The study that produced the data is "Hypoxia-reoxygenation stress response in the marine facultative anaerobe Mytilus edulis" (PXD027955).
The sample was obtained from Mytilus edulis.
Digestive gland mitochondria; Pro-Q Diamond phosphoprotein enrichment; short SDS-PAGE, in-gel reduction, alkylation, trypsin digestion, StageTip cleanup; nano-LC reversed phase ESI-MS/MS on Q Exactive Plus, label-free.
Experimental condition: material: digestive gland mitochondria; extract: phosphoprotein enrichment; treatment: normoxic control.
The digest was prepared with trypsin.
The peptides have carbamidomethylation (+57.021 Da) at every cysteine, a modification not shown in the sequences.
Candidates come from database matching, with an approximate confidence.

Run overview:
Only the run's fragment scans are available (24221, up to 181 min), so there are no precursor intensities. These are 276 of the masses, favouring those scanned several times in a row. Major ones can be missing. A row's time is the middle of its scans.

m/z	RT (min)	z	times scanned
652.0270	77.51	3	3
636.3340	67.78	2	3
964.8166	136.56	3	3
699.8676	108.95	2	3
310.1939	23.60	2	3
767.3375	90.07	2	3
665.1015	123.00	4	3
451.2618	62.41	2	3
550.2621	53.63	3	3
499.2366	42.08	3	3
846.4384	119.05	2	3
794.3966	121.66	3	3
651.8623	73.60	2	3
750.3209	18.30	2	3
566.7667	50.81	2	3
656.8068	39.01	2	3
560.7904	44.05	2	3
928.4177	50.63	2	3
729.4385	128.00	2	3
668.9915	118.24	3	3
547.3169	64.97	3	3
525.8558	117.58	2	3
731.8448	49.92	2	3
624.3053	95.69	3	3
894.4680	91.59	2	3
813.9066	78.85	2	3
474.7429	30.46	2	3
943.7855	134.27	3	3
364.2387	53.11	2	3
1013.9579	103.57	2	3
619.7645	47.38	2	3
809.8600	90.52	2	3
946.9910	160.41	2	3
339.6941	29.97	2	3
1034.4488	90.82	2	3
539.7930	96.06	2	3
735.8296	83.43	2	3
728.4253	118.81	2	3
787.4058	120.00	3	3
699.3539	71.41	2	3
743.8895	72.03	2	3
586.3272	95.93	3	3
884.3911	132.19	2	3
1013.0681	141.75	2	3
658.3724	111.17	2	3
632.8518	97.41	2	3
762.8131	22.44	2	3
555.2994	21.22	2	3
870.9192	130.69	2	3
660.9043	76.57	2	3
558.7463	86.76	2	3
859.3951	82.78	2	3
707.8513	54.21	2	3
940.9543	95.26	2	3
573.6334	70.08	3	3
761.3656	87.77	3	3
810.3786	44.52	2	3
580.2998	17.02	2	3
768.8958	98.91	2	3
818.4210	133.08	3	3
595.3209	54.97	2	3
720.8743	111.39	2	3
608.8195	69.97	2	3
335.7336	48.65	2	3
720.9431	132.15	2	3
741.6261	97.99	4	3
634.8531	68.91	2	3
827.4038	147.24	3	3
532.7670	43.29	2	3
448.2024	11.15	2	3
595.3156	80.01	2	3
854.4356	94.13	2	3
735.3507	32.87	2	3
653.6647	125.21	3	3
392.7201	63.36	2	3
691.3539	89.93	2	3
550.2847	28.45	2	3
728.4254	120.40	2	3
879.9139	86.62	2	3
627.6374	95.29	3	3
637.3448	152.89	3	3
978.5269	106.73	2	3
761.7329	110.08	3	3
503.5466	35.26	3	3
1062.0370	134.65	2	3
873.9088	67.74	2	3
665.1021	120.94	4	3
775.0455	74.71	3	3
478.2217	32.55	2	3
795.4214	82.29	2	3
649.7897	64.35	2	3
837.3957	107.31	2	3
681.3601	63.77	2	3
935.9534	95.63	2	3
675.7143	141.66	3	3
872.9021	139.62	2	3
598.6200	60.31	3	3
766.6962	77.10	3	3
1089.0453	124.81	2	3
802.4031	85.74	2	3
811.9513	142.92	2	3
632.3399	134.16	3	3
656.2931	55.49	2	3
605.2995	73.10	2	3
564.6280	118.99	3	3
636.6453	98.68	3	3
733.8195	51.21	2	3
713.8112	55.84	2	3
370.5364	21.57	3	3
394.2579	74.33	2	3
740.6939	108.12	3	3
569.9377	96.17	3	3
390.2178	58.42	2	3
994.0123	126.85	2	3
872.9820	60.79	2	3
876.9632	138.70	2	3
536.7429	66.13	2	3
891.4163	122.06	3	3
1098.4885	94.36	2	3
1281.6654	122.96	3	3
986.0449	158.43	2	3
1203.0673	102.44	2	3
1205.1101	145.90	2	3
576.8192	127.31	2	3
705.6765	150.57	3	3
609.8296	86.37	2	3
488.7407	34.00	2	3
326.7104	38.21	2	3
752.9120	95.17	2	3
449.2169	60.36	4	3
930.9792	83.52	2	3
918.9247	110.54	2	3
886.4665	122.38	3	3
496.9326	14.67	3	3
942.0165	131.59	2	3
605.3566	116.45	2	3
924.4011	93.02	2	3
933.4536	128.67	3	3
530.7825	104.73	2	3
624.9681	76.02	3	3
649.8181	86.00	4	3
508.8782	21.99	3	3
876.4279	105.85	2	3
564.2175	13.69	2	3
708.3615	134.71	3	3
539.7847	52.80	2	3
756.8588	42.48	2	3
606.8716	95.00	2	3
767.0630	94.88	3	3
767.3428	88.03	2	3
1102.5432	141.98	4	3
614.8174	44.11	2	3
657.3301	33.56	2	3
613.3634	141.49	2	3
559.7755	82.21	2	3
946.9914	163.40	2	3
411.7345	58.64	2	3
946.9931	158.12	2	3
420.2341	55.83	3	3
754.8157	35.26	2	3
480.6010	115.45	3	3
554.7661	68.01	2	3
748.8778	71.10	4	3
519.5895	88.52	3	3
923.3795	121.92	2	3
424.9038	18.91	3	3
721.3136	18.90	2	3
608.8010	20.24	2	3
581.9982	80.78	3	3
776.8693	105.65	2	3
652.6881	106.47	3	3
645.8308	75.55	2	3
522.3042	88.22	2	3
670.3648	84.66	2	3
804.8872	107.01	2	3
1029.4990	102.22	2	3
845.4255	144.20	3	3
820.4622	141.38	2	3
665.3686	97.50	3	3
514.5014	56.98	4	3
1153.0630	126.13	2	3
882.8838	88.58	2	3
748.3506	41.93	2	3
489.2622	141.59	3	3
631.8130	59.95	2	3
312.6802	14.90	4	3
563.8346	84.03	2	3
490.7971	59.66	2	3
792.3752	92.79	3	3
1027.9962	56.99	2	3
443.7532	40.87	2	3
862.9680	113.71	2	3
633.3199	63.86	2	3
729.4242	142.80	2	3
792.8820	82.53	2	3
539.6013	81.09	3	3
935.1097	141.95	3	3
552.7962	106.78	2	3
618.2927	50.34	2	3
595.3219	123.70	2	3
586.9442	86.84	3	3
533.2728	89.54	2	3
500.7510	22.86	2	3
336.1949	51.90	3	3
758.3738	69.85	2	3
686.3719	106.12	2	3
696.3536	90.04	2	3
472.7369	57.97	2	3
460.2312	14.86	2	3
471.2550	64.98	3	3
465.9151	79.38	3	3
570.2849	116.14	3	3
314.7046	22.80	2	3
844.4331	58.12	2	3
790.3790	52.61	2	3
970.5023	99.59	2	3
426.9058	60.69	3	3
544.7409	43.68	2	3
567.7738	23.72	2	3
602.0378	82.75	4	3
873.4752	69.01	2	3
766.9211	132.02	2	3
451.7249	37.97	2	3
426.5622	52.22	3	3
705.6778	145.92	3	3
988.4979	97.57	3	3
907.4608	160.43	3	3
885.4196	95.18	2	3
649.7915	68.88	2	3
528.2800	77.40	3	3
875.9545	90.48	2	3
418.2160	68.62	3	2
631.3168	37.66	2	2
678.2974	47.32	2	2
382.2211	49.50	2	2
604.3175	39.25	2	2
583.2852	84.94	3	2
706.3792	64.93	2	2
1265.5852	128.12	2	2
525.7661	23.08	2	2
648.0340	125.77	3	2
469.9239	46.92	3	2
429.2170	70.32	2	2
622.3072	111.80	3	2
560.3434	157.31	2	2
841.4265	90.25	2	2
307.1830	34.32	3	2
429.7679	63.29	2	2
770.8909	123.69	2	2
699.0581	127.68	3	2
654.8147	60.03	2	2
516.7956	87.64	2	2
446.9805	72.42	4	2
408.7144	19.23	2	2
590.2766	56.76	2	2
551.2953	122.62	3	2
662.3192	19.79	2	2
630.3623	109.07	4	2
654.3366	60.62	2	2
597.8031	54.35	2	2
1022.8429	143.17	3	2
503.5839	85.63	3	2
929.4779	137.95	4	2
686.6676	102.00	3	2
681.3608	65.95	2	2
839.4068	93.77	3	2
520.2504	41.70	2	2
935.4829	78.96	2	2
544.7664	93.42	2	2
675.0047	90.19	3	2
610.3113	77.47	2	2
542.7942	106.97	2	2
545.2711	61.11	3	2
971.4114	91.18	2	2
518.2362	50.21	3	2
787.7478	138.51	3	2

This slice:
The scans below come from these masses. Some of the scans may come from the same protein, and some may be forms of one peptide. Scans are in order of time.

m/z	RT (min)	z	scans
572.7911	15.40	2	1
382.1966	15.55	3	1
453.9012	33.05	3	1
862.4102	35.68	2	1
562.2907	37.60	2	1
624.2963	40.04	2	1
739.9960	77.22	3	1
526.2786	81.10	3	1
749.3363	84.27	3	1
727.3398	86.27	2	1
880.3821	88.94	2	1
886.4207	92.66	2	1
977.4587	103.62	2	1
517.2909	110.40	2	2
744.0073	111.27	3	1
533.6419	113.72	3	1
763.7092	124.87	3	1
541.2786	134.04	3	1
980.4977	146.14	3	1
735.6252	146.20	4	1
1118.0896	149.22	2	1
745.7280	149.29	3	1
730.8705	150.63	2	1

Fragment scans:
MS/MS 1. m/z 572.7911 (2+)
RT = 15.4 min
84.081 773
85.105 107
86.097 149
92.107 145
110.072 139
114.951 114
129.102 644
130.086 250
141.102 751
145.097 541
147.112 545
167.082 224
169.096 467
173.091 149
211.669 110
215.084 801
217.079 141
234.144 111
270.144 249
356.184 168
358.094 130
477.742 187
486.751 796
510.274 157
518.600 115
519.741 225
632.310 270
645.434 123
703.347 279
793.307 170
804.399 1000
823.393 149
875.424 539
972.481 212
Possible peptides:
1) TAPATAGFGHSK, 99%
Peaks accounted for:
ion	m/z
Imm-K-NH3	84.081
Imm-H	110.072
y1-H2O	129.102
y1-NH3	130.086
AP-CO internal	141.102
a2	145.097
y1	147.112
AP internal	169.096
b2	173.091
y2	234.144
b3	270.144
y10-H2O²⁺	477.742
y10²⁺	486.751
y6	632.310
y7	703.347
y8	804.399
y9	875.424
y10	972.481

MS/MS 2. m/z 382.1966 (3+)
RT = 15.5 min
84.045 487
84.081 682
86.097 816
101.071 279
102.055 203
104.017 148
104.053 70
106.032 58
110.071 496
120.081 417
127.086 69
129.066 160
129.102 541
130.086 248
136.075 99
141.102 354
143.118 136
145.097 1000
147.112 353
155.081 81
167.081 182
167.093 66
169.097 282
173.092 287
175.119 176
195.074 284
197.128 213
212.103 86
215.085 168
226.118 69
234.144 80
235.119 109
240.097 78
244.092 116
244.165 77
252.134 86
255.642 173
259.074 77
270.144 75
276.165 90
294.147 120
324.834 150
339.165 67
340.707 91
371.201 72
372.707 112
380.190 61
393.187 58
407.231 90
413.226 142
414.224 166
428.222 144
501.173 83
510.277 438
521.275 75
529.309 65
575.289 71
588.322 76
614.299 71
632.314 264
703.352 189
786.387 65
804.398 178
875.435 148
Same neutral mass as scan 1, at another charge and at about the same time. The peaks in common include scan 1's b2, b3, y1, y2, y6, y7, y8 and y9.
Possible peptides:
1) TAPATAGFGHSK, 99%
Peaks accounted for:
ion	m/z
Imm-K-NH3	84.081
Imm-H	110.071
Imm-F	120.081
y1-H2O	129.102
y1-NH3	130.086
a2	145.097
y1	147.112
b2-H2O	155.081
b2	173.092
y2	234.144
b3-H2O	252.134
b3	270.144
y10³⁺	324.834
y3	371.201
y4	428.222
y5	575.289
y6-H2O	614.299
y6	632.314
y7	703.352
y8-H2O	786.387
y8	804.398
y9	875.435

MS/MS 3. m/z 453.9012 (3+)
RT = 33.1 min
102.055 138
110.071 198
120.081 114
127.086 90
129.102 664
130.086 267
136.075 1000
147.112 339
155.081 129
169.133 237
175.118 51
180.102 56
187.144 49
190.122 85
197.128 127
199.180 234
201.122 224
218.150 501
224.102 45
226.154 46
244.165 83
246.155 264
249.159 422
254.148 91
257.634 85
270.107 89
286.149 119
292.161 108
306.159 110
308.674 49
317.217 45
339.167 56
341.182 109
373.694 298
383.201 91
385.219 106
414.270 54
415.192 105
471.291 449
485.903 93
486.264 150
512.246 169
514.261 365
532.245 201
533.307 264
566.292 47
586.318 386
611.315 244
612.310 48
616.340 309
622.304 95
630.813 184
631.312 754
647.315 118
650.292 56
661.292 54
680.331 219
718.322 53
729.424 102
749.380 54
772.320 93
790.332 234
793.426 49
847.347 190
Possible peptides:
1) VEREPYDGPVAK, 99%
Peaks accounted for:
ion	m/z
Imm-E	102.055
y1-H2O	129.102
y1-NH3	130.086
Imm-Y	136.075
y1	147.112
a2	201.122
y2	218.150
GPV internal	254.148
b4²⁺	257.634
DGP internal	270.107
b5²⁺	306.159
y3	317.217
REP internal	383.201
b3	385.219
y4	414.270
ERE internal	415.192
y5	471.291
a4	486.264
EREP internal	512.246
b4	514.261
y10²⁺	566.292
y6	586.318
b5	611.315
y11-NH3²⁺	622.304
y11²⁺	630.813
y7	749.380

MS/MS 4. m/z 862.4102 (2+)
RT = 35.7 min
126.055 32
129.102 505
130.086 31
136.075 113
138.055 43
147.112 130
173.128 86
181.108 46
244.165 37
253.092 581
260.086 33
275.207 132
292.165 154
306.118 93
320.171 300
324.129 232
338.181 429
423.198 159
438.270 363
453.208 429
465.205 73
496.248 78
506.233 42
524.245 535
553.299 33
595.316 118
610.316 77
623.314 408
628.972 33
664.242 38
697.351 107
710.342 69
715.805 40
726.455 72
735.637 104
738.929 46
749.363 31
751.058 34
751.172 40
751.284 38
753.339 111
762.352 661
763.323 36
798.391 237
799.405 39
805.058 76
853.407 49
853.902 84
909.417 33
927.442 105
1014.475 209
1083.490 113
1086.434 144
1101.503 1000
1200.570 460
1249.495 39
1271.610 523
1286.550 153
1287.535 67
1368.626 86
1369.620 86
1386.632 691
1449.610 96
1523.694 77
Possible peptides:
1) [-17.0265]-QIWETMKNSLGDYR, 30%
2) something unlisted, 70%
Peaks accounted for:
ion	m/z
Imm-Y	136.075
y2-H2O	320.171
y2	338.181
y3	453.208
y5	623.314
y6	710.342
prec-H2O²⁺	853.407
prec-NH3²⁺	853.902
b8	1014.475
b9-H2O	1083.490
b9	1101.503
b11	1271.610
b12-H2O	1368.626
b12-NH3	1369.620
b12	1386.632

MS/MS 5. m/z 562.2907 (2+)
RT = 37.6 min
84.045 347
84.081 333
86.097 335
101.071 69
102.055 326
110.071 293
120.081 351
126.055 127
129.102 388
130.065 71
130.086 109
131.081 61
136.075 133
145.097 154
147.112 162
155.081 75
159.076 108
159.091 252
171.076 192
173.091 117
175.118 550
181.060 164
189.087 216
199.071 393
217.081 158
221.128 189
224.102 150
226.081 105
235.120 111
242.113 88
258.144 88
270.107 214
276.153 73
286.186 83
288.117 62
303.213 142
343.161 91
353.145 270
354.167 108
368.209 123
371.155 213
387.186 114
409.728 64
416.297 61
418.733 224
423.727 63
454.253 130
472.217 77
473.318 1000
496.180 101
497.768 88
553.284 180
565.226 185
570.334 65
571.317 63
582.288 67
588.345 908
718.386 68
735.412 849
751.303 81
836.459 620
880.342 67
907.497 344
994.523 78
Possible peptides:
1) ESATFDGIKR, 99%
Peaks accounted for:
ion	m/z
Imm-E-H2O	84.045
Imm-K-NH3	84.081
Imm-L/I	86.097
a1	102.055
Imm-F	120.081
SA-CO internal	131.081
AT-CO internal	145.097
AT-H2O internal	155.081
SA internal	159.076
AT internal	173.091
y1	175.118
a2	189.087
b2-H2O	199.071
b2	217.081
b3-H2O	270.107
y2-NH3	286.186
b3	288.117
y2	303.213
y6²⁺	368.209
b4-H2O	371.155
y7-H2O²⁺	409.728
y3	416.297
y7²⁺	418.733
y8²⁺	454.253
y4	473.318
y9²⁺	497.768
prec-H2O²⁺	553.284
y5-H2O	570.334
y5-NH3	571.317
y5	588.345
y6-NH3	718.386
y6	735.412
y7	836.459
y8	907.497
y9	994.523

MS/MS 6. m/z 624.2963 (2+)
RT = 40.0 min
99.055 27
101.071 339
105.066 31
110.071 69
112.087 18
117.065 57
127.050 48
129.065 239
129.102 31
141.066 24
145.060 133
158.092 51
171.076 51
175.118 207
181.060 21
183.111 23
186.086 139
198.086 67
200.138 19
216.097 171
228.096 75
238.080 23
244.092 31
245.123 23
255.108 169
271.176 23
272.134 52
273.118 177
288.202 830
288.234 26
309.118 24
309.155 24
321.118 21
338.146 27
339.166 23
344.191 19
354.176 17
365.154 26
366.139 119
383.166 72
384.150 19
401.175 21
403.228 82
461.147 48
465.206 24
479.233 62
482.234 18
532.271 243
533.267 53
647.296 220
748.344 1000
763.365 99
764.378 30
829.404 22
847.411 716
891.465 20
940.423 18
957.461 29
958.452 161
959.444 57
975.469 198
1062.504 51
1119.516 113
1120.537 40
Possible peptides:
1) GAGSQVTDEDLR, 99%
Peaks accounted for:
ion	m/z
a2	101.071
Imm-R-NH3	112.087
GS-CO internal	117.065
GS-H2O internal	127.050
b2	129.065
GS internal	145.060
a3	158.092
y1	175.118
b3	186.086
SQ-H2O internal	198.086
SQ internal	216.097
a4	245.123
b4-H2O	255.108
y2-NH3	271.176
b4	273.118
y2	288.202
b5-H2O	383.166
b5-NH3	384.150
b5	401.175
y3	403.228
TDED internal	461.147
y8-H2O²⁺	479.233
b6-H2O	482.234
y4	532.271
y5	647.296
y6	748.344
y7-H2O	829.404
y7	847.411
y8-H2O	957.461
y8	975.469
y9	1062.504
y10	1119.516

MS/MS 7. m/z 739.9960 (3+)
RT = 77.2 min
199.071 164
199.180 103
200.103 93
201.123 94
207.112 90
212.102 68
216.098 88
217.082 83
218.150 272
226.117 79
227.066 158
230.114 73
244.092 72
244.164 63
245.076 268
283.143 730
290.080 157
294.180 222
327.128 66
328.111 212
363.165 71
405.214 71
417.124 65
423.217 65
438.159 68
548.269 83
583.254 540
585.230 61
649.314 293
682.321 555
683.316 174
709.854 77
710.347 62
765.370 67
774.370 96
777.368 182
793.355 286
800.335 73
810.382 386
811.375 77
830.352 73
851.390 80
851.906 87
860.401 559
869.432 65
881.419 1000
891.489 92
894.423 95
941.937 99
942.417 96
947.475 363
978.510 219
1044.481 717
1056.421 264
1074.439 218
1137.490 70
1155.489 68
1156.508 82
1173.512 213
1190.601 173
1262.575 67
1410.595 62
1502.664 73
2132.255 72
Possible peptides:
1) EDTQENKDNVYAQVCEFK as its M+1 isotope, 99%
Peaks accounted for:
ion	m/z
AQ internal	200.103
TQ-H2O internal	212.102
EN-CO internal	216.098
a2	217.082
b2-H2O	227.066
TQ internal	230.114
EN internal	244.092
b2	245.076
CE internal	290.080
y2	294.180
b3-H2O	328.111
YAQ internal	363.165
y3-H2O	405.214
y4	583.254
y5	682.321
y6-NH3	793.355
y6	810.382
y7	881.419
y8	1044.481
b9-H2O	1056.421
b9	1074.439
b10-H2O	1155.489
b10	1173.512

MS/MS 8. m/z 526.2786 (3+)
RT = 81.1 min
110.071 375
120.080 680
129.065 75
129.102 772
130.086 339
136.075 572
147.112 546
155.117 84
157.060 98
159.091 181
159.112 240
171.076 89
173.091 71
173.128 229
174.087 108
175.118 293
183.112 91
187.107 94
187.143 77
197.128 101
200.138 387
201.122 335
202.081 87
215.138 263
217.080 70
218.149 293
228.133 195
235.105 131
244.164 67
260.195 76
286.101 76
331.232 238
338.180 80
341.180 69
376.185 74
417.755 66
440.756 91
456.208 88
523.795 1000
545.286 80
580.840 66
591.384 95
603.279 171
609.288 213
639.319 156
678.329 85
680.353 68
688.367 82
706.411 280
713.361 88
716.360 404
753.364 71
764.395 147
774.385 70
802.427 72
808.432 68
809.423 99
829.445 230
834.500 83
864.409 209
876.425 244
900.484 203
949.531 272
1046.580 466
Possible peptides:
1) NSTDIPDKDFILAK, 99%
Peaks accounted for:
ion	m/z
Imm-F	120.080
y1-H2O	129.102
y1-NH3	130.086
y1	147.112
a2	174.087
y2-H2O	200.138
y2-NH3	201.122
b2	202.081
y2	218.149
b3-NH3	286.101
y3	331.232
PDK internal	341.180
DFI internal	376.185
y7²⁺	417.755
PDKD internal	456.208
y9²⁺	523.795
y5	591.384
y12²⁺	688.367
y6	706.411
PDKDFI internal	716.360
y7	834.500
y8	949.531
y9	1046.580

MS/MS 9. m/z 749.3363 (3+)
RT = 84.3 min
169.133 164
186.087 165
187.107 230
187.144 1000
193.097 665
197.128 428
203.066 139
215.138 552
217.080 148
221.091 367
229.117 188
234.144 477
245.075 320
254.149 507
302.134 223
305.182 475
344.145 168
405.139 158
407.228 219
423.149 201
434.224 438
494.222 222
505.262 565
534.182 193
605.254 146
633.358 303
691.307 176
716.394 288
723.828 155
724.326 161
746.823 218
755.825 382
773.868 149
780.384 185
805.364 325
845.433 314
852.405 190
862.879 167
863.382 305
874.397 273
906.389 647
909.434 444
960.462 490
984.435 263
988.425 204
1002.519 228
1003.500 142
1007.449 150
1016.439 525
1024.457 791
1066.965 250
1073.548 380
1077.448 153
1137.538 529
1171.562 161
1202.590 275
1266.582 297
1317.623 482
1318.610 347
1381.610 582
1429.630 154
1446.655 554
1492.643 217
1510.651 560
Possible peptides:
1) LTGYSDVEDELDEM[+15.9949]KAEASK, 99%
Peaks accounted for:
ion	m/z
a2	187.144
GY-CO internal	193.097
b2-H2O	197.128
SD internal	203.066
b2	215.138
ED-CO internal	217.080
GY internal	221.091
VE internal	229.117
y2	234.144
ED internal	245.075
b3-H2O	254.149
SDV internal	302.134
y3	305.182
DVE internal	344.145
GYSD internal	423.149
y4	434.224
y5	505.262
y6	633.358
y12²⁺	691.307
y7-CH4SO	716.394
y13-CH4SO²⁺	723.828
y13-CH4SO²⁺ isotope	724.326
y13-H2O²⁺	746.823
y13²⁺	755.825
y7	780.384
y14²⁺	805.364
y8-CH4SO	845.433
y15²⁺	862.879
y15²⁺ isotope	863.382
y16-CH4SO²⁺	874.397
y16²⁺	906.389
y8	909.434
y9-CH4SO	960.462
y18-CH4SO²⁺	984.435
y18²⁺	1016.439
y9	1024.457
y19²⁺	1066.965
y10-CH4SO	1073.548
y10	1137.538
y11-CH4SO	1202.590
y11	1266.582
y12	1381.610
y13-CH4SO	1446.655
y13-H2O	1492.643
y13	1510.651

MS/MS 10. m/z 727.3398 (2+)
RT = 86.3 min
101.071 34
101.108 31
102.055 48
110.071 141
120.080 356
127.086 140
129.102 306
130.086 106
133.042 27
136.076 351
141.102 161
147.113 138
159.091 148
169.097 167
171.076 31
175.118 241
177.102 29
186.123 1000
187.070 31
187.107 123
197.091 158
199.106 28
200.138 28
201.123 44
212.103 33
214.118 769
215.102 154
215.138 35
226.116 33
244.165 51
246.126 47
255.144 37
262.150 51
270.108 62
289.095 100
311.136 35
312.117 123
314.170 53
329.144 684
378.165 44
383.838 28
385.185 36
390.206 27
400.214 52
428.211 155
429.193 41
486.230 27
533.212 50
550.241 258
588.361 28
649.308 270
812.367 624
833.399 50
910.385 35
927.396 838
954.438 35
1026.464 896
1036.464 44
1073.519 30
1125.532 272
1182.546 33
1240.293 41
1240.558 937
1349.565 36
Possible peptides:
1) NVDVVDYVCQSR, 99%
Peaks accounted for:
ion	m/z
Imm-Q	101.071
Imm-C(cam)	133.042
Imm-Y	136.076
y1	175.118
a2	186.123
VD-CO internal	187.107
b2-NH3	197.091
b2	214.118
VD internal	215.102
y2	262.150
CQ internal	289.095
b3-H2O	311.136
b3-NH3	312.117
VDV internal	314.170
b3	329.144
VDY internal	378.165
y3	390.206
b4	428.211
DVVD internal	429.193
y4-NH3	533.212
y4	550.241
y5	649.308
y6	812.367
y7	927.396
y8	1026.464
y9	1125.532
y10	1240.558

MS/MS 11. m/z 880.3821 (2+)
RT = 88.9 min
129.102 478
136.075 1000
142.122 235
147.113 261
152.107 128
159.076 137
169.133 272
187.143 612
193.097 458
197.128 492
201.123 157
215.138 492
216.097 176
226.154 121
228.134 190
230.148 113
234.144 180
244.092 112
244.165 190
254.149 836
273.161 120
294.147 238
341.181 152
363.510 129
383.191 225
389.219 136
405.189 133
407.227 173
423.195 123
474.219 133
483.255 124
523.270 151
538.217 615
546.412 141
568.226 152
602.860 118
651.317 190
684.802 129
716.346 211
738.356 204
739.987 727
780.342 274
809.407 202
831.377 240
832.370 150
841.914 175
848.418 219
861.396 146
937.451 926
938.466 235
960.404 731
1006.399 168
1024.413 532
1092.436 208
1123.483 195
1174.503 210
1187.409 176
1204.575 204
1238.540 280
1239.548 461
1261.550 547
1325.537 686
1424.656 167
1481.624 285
Relative to scan 9, this peptide measures about 486.24 Da lighter. Recurring here: scan 9's b2. Shifted by that mass: that scan's y7 to 294.147 (y2 here), y9 to 538.217 (y4 here), y11 to 780.342 (y6 here), y13 to 1024.413 (y8 here).
Possible peptides:
1) LTGYSDVEDELDEM[+15.9949]K, 99%
Peaks accounted for:
ion	m/z
y1-H2O	129.102
Imm-Y	136.075
y1	147.113
a2	187.143
b2-H2O	197.128
b2	215.138
y2-CH4SO	230.148
a3	244.165
b3-H2O	254.149
y2	294.147
y4-CH4SO	474.219
y4	538.217
y6-CH4SO	716.346
y6	780.342
y8-H2O	1006.399
y8	1024.413
y9	1123.483
y10-CH4SO	1174.503
y11	1325.537
y13-CH4SO	1481.624

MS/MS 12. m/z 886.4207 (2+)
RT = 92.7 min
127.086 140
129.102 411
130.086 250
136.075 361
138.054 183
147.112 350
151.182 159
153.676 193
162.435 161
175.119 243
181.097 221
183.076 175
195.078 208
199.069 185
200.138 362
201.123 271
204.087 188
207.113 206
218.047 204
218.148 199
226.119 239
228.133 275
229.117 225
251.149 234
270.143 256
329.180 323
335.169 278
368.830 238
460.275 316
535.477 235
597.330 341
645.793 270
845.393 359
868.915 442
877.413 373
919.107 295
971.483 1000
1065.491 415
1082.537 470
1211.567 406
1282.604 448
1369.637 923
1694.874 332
Possible peptides:
1) SSLDSAEQDIEHLEAK, 99%
Peaks accounted for:
ion	m/z
y1-H2O	129.102
y1-NH3	130.086
y1	147.112
y2-H2O	200.138
y2-NH3	201.123
y2	218.148
b3-H2O	270.143
y3-H2O	329.180
y4	460.275
y5	597.330
prec-H2O²⁺	877.413
y9-NH3	1065.491
y9	1082.537
y10	1211.567
y11	1282.604
y12	1369.637

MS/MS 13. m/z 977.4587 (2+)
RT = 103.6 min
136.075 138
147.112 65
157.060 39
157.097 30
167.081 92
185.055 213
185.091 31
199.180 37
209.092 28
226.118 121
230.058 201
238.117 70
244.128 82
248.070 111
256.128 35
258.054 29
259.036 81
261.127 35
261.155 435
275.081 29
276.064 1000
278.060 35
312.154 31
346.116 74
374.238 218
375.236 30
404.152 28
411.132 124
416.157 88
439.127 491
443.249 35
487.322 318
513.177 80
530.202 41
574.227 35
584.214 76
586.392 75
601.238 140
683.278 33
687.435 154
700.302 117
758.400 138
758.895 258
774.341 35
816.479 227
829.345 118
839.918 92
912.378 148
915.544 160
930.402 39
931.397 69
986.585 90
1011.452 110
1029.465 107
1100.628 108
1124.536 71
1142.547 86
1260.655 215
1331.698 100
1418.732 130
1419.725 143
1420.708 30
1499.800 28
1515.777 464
Possible peptides:
1) CDYPSACNAVETVLINK, 99%
Peaks accounted for:
ion	m/z
Imm-Y	136.075
y1	147.112
PS-CO internal	157.097
PS-H2O internal	167.081
PS internal	185.091
PSA-H2O internal	238.117
y2-NH3	244.128
a2	248.070
PSA internal	256.128
b2-H2O	258.054
y2	261.155
CN internal	275.081
b2	276.064
ACN internal	346.116
y3	374.238
a3	411.132
PSAC internal	416.157
b3	439.127
ETVL internal	443.249
y4	487.322
PSACN internal	530.202
y5	586.392
PSACNA internal	601.238
y6	687.435
y14²⁺	758.400
y7	816.479
y15²⁺	839.918
y8	915.544
y9	986.585
y10	1100.628
y11	1260.655
y12	1331.698
y13	1418.732
y13 isotope	1419.725
y14	1515.777

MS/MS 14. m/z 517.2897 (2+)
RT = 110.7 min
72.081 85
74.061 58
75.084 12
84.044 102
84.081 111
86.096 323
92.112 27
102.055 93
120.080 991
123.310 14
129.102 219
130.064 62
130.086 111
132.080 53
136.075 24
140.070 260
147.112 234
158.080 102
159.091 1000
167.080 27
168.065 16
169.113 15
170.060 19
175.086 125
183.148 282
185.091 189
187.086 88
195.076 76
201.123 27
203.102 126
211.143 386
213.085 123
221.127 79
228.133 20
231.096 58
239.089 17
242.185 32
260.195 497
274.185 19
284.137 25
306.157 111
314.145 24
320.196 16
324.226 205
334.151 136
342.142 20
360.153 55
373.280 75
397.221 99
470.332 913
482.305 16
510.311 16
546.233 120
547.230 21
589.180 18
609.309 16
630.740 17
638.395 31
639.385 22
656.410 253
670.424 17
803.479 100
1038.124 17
Possible peptides:
1) ETFWPILK, 99%
Peaks accounted for:
ion	m/z
Imm-T	74.061
Imm-E-H2O	84.044
Imm-K-NH3	84.081
Imm-L/I	86.096
a1	102.055
Imm-F	120.080
y1-H2O	129.102
y1-NH3	130.086
y1	147.112
Imm-W	159.091
PI-CO internal	183.148
a2	203.102
PI internal	211.143
b2-H2O	213.085
b2	231.096
y2-H2O	242.185
y2	260.195
WP internal	284.137
FW-CO internal	306.157
y5-NH3²⁺	320.196
PIL internal	324.226
FW internal	334.151
b3-H2O	360.153
y3	373.280
WPI internal	397.221
y4	470.332
b4-H2O	546.233
y5-NH3	639.385
y5	656.410
y6	803.479

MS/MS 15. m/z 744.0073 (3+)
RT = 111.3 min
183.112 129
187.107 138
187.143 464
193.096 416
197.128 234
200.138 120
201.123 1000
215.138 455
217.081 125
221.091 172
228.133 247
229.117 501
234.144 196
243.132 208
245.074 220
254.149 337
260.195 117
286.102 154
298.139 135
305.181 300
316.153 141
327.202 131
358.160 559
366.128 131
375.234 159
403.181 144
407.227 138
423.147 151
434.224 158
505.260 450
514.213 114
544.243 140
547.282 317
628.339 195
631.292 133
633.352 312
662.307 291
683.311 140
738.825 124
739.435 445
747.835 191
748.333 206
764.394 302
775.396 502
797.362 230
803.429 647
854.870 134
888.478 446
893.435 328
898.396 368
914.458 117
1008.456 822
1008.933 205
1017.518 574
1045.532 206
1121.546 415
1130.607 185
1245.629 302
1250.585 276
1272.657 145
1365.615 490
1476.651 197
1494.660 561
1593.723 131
Relative to scan 9, this peptide measures about 15.99 Da lighter. Shared peaks include scan 9's b2, y2, y3, y4, y5 and y6. Shifted by that mass: that scan's y7 to 764.394, y8 to 893.435, y9 to 1008.456, y10 to 1121.546, y11 to 1250.585.
Possible peptides:
1) LTGYSDVEDELDEMKAEASK, 99%
Peaks accounted for:
ion	m/z
a2	187.143
GY-CO internal	193.096
b2-H2O	197.128
KA internal	200.138
VE-CO internal	201.123
b2	215.138
ED-CO internal	217.081
GY internal	221.091
VE internal	229.117
y2	234.144
ED internal	245.074
b3-H2O	254.149
y3	305.181
YSD internal	366.128
GYSD internal	423.147
y4	434.224
y5	505.260
y6	633.352
y12²⁺	683.311
y13-H2O²⁺	738.825
y13²⁺	747.835
y13²⁺ isotope	748.333
y7	764.394
y14²⁺	797.362
y8	893.435
y16²⁺	898.396
y9	1008.456
y10	1121.546
y11	1250.585
y12	1365.615
y13-H2O	1476.651
y13	1494.660
y14	1593.723
Apparently also in the isolation window: LEDIEILDGDSLR, charge 2, m/z 744.39; its peaks: b2 243.132, b3 358.160, y3 375.234, y5 547.282, y6 662.307, y7 775.396, y8 888.478, y9 1017.518, y10 1130.607, y11 1245.629

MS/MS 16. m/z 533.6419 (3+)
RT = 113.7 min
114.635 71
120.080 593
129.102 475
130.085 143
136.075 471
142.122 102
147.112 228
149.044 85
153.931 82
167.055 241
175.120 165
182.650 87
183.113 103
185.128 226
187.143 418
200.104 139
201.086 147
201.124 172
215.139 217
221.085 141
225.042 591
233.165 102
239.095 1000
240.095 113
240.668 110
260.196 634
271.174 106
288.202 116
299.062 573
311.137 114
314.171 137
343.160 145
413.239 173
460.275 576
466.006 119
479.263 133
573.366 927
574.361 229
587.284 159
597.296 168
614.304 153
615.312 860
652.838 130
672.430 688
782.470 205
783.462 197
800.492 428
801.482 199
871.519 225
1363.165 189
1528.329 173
Possible peptides:
1) LTSQANIAQVLAELK, 99%
Peaks accounted for:
ion	m/z
y1-H2O	129.102
y1-NH3	130.085
y1	147.112
IA internal	185.128
a2	187.143
QA internal	200.104
AE internal	201.086
b2	215.139
y2	260.196
LAE internal	314.171
VLAE internal	413.239
y4	460.275
y5	573.366
b6-H2O	597.296
b6	615.312
y6	672.430
y7-H2O	782.470
y7-NH3	783.462
y7	800.492
y8	871.519

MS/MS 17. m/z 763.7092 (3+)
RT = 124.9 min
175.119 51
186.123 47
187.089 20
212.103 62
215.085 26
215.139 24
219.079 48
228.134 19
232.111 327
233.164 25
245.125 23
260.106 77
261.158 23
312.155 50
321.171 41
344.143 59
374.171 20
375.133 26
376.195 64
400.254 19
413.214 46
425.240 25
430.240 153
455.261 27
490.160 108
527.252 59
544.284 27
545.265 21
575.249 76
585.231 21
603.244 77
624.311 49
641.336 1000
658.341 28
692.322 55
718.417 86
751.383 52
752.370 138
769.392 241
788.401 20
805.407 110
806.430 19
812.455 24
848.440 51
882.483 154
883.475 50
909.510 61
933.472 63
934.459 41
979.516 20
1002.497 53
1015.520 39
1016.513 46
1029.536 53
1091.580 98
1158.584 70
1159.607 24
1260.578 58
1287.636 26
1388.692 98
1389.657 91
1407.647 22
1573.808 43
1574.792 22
Possible peptides:
1) CVDDLIGKTEEFLQPNPASR, 99%
Peaks accounted for:
ion	m/z
y1	175.119
GK internal	186.123
PN internal	212.103
a2	232.111
FL-CO internal	233.164
y2-NH3	245.125
b2	260.106
FL internal	261.158
y6²⁺	321.171
DDL internal	344.143
b3	375.133
y7-H2O²⁺	376.195
IGKT internal	400.254
y4-NH3	413.214
y4	430.240
b4	490.160
y5-NH3	527.252
y5	544.284
a5	575.249
b5-H2O	585.231
b5	603.244
y6-NH3	624.311
y6	641.336
y7-H2O	751.383
y7-NH3	752.370
y7	769.392
y8	882.483
b9	1002.497
y18²⁺	1015.520
y9	1029.536
y10	1158.584
b11	1260.578
y11	1287.636
y12	1388.692
b12-H2O	1389.657
b12	1407.647
y14	1573.808

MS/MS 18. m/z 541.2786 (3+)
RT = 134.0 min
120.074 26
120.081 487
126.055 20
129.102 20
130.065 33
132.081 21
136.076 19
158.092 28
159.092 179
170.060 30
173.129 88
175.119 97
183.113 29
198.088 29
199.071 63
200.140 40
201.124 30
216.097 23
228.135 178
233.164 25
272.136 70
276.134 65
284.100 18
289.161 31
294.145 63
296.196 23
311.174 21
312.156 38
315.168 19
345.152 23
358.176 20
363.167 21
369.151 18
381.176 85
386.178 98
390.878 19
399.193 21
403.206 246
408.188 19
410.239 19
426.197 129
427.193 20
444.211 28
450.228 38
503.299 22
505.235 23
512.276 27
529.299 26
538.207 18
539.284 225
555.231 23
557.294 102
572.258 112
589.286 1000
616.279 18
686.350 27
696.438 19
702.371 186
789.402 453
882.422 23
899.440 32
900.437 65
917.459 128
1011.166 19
Possible peptides: unidentified

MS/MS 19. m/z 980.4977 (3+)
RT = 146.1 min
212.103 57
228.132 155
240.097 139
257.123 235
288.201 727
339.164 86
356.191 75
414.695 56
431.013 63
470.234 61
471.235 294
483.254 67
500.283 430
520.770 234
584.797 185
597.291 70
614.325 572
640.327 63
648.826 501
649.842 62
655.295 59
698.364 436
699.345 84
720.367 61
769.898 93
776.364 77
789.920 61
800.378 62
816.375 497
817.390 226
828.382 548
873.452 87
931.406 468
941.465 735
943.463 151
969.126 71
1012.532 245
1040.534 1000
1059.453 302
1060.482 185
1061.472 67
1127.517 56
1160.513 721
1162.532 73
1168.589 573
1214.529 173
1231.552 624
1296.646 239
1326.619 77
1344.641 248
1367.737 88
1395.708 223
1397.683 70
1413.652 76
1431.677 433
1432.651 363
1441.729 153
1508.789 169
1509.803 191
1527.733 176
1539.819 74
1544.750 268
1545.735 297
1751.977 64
Possible peptides:
1) RPTDTQELVQQVLSLATQDSDNPDLR, 99%
Peaks accounted for:
ion	m/z
NP internal	212.103
VQ internal	228.132
QQ internal	257.123
y2	288.201
VQQ internal	356.191
b7²⁺	414.695
b4	470.234
b8²⁺	471.235
y4-NH3	483.254
y4	500.283
b9²⁺	520.770
b10²⁺	584.797
y5-NH3	597.291
y5	614.325
b11²⁺	648.826
b12²⁺	698.364
b6	699.345
y7	816.375
b7	828.382
y8	931.406
b8	941.465
a9	1012.532
b9	1040.534
y9	1059.453
y10	1160.513
b10	1168.589
y11-NH3	1214.529
y11	1231.552
b11	1296.646
b24²⁺	1326.619
y12	1344.641
b12	1395.708
y13-H2O	1413.652
y13	1431.677
b13	1508.789
b13 isotope	1509.803
y14-NH3	1527.733
y14	1544.750

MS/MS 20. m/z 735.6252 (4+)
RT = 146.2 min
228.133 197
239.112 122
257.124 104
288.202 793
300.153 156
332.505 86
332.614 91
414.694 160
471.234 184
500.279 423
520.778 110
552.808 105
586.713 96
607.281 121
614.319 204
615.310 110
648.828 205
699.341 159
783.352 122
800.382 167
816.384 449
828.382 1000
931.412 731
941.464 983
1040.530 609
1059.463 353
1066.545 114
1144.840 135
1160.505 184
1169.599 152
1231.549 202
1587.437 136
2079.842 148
Same neutral mass as scan 19, at another charge and at about the same time. Recurring here: scan 19's y2, y4, y5, y7, y8, y9, y10 and y11.
Possible peptides:
1) RPTDTQELVQQVLSLATQDSDNPDLR, 99%
Peaks accounted for:
ion	m/z
VQ internal	228.133
QQ internal	257.124
y2	288.202
b7²⁺	414.694
b8²⁺	471.234
y4	500.279
b9²⁺	520.778
y11-H2O²⁺	607.281
y5	614.319
b11²⁺	648.828
b6	699.341
a7	800.382
y7	816.384
b7	828.382
y8	931.412
b8	941.464
b9	1040.530
y9	1059.463
y10	1160.505
y11	1231.549

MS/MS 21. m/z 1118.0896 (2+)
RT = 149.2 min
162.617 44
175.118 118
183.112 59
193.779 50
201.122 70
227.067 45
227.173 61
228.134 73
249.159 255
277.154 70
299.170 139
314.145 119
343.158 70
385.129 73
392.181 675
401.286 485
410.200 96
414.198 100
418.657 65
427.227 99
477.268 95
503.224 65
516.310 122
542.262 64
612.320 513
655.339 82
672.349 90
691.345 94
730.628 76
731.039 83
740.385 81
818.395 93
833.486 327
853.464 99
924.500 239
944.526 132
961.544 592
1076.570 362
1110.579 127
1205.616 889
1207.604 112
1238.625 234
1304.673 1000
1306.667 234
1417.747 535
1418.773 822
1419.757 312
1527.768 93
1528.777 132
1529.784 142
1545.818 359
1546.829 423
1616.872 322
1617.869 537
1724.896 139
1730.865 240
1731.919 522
Possible peptides:
1) LYDINAQLVEDQGFLDLLR, 99%
Peaks accounted for:
ion	m/z
y1	175.118
LL internal	227.173
IN internal	228.134
a2	249.159
b2	277.154
INA internal	299.170
NAQ internal	314.145
DIN internal	343.158
b3	392.181
y3	401.286
DINA internal	414.198
INAQ internal	427.227
y4	516.310
b7	818.395
y7	833.486
y8-NH3	944.526
y8	961.544
y9	1076.570
y10	1205.616
y11	1304.673
y12	1417.747
y13-NH3	1528.777
y13-NH3 isotope	1529.784
y13	1545.818
y13 isotope	1546.829
y14	1616.872
y14 isotope	1617.869

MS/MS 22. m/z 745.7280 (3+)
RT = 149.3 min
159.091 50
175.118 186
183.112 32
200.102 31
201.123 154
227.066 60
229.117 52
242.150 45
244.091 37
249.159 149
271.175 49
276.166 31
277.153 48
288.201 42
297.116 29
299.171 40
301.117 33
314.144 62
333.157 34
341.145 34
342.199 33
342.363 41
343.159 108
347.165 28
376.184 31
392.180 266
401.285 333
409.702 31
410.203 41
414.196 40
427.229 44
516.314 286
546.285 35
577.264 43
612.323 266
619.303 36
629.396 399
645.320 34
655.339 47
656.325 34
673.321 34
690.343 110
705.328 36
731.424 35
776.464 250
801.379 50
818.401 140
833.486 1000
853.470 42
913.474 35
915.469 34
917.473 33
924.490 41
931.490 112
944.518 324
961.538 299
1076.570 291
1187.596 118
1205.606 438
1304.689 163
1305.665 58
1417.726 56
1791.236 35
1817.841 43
Same neutral mass as scan 21, in a different charge state and at about the same time. The peaks in common include that scan's y1, y3, y4, y7, y8, y9, y10 and y11.
Possible peptides:
1) LYDINAQLVEDQGFLDLLR, 99%
Peaks accounted for:
ion	m/z
y1	175.118
AQ internal	200.102
DI-CO internal	201.123
DI internal	229.117
QL internal	242.150
DQ internal	244.091
a2	249.159
y2-NH3	271.175
b2	277.153
y2	288.201
INA internal	299.171
NAQ internal	314.144
QGF internal	333.157
LVE internal	342.199
DIN internal	343.159
FLD internal	376.184
b3	392.180
y3	401.285
DINA internal	414.196
INAQ internal	427.229
y4	516.314
b5	619.303
y5	629.396
b6-NH3	673.321
b6	690.343
y6	776.464
b7-NH3	801.379
b7	818.401
y7	833.486
b8-H2O	913.474
b8	931.490
y8-NH3	944.518
y8	961.538
y9	1076.570
y10-H2O	1187.596
y10	1205.606
y11	1304.689
b16-NH3	1817.841

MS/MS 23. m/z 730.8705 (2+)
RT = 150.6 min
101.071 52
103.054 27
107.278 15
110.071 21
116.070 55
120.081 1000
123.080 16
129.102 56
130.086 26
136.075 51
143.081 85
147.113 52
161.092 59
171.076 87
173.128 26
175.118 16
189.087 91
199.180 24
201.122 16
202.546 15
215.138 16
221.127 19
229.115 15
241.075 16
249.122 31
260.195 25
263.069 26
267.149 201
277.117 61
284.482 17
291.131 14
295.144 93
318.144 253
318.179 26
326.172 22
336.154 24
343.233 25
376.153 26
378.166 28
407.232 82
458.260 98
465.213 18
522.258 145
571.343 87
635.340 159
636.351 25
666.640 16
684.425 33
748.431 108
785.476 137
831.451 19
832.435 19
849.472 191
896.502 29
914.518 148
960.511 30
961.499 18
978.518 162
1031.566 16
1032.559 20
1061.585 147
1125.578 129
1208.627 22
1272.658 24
Possible peptides:
1) STFFETLLDM[+15.9949]LK, 99%
Peaks accounted for:
ion	m/z
Imm-F	120.081
y1-H2O	129.102
y1-NH3	130.086
y1	147.113
a2	161.092
b2-H2O	171.076
b2	189.087
TL internal	215.138
TF-CO internal	221.127
TF internal	249.122
y2	260.195
DM[+15.9949] internal	263.069
FF-CO internal	267.149
FE internal	277.117
FF internal	295.144
b3-H2O	318.144
b3	336.154
y3-CH4SO	343.233
LDM[+15.9949] internal	376.153
FET internal	378.166
y3	407.232
y4-CH4SO	458.260
b4-H2O	465.213
y4	522.258
y5-CH4SO	571.343
y5	635.340
y6-CH4SO	684.425
y6	748.431
y7-CH4SO	785.476
y7-H2O	831.451
y7-NH3	832.435
y7	849.472
y8-CH4SO	914.518
y8-H2O	960.511
y8-NH3	961.499
y8	978.518
y9-CH4SO	1061.585
y9	1125.578
y10	1272.658

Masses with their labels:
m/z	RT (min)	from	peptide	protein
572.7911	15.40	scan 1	TAPATAGFGHSK	Tyrosine-protein kinase (A0A8S3UN54)
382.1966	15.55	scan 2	TAPATAGFGHSK	Tyrosine-protein kinase (A0A8S3UN54)
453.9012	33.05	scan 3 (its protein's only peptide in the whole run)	VEREPYDGPVAK	dihydropyrimidinase (A0A8S3SMY3) (rests on one peptide)
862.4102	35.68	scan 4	[-17.0265]-QIWETMKNSLGDYR (only a guess)	-
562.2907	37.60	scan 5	ESATFDGIKR	PXMP2 (A0A8S3SZI8)
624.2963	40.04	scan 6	GAGSQVTDEDLR	SH3GL (A0A8S3STT7)
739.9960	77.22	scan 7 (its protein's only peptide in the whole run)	EDTQENKDNVYAQVCEFK as its M+1 isotope	KY-like immunoglobulin-like domain-containing protein (A0A8S3PSQ7) (rests on one peptide)
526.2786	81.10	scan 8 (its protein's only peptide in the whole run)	NSTDIPDKDFILAK	3-hydroxyisobutyryl-CoA hydrolase, mitochondrial (A0A8S3SXG5) (rests on one peptide)
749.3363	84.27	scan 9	LTGYSDVEDELDEM[+15.9949]KAEASK	Major facilitator superfamily (MFS) profile domain-containing protein (A0A8S3REW9)
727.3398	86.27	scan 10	NVDVVDYVCQSR	Tyrosine-protein kinase (A0A8S3UN54)
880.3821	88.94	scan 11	LTGYSDVEDELDEM[+15.9949]K	Major facilitator superfamily (MFS) profile domain-containing protein (A0A8S3REW9)
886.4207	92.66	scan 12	SSLDSAEQDIEHLEAK	ACAP (A0A8S3VE95)
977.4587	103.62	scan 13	CDYPSACNAVETVLINK	glutamate-5-semialdehyde dehydrogenase (A0A8S3SSL5)
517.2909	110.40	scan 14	ETFWPILK	PXMP2 (A0A8S3SZI8)
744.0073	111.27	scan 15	LTGYSDVEDELDEMKAEASK	Major facilitator superfamily (MFS) profile domain-containing protein (A0A8S3REW9)
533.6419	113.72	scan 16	LTSQANIAQVLAELK	AP complex subunit beta (A0A8S3QFL2)
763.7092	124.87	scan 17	CVDDLIGKTEEFLQPNPASR	SH3GL (A0A8S3STT7)
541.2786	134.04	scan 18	unknown	-
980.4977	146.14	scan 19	RPTDTQELVQQVLSLATQDSDNPDLR	AP complex subunit beta (A0A8S3QFL2)
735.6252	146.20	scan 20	RPTDTQELVQQVLSLATQDSDNPDLR	AP complex subunit beta (A0A8S3QFL2)
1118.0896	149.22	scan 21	LYDINAQLVEDQGFLDLLR	AP complex subunit beta (A0A8S3QFL2)
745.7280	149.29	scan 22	LYDINAQLVEDQGFLDLLR	AP complex subunit beta (A0A8S3QFL2)
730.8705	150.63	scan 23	STFFETLLDM[+15.9949]LK	glutamate-5-semialdehyde dehydrogenase (A0A8S3SSL5)

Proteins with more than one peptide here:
- Scans 1, 2 and 10: 2 peptides of Tyrosine-protein kinase (MEDL_55838, A0A8S3UN54). These scans cover residues 457-468 and 665-676 of its 729 residues.
- Scans 5 and 14: 2 peptides of PXMP2 (MEDL_40082, A0A8S3SZI8). These scans cover residues 81-90 and 127-134 of its 180 residues.
- Scans 6 and 17: 2 peptides of SH3GL (MEDL_37061, A0A8S3STT7). These scans cover residues 46-65 and 183-194 of its 371 residues.
- Scans 9, 11 and 15: 2 peptides of Major facilitator superfamily (MFS) profile domain-containing protein (MEDL_19721, A0A8S3REW9). These scans cover residues 279-298 of its 550 residues.
- Scans 13 and 23: 2 peptides of glutamate-5-semialdehyde dehydrogenase (MEDL_37735, A0A8S3SSL5). These scans cover residues 343-359 and 364-375 of its 534 residues.
- Scans 16, 19, 20, 21 and 22: 3 peptides of AP complex subunit beta (MEDL_9246, A0A8S3QFL2). These scans cover residues 148-166, 346-360 and 496-521 of its 941 residues.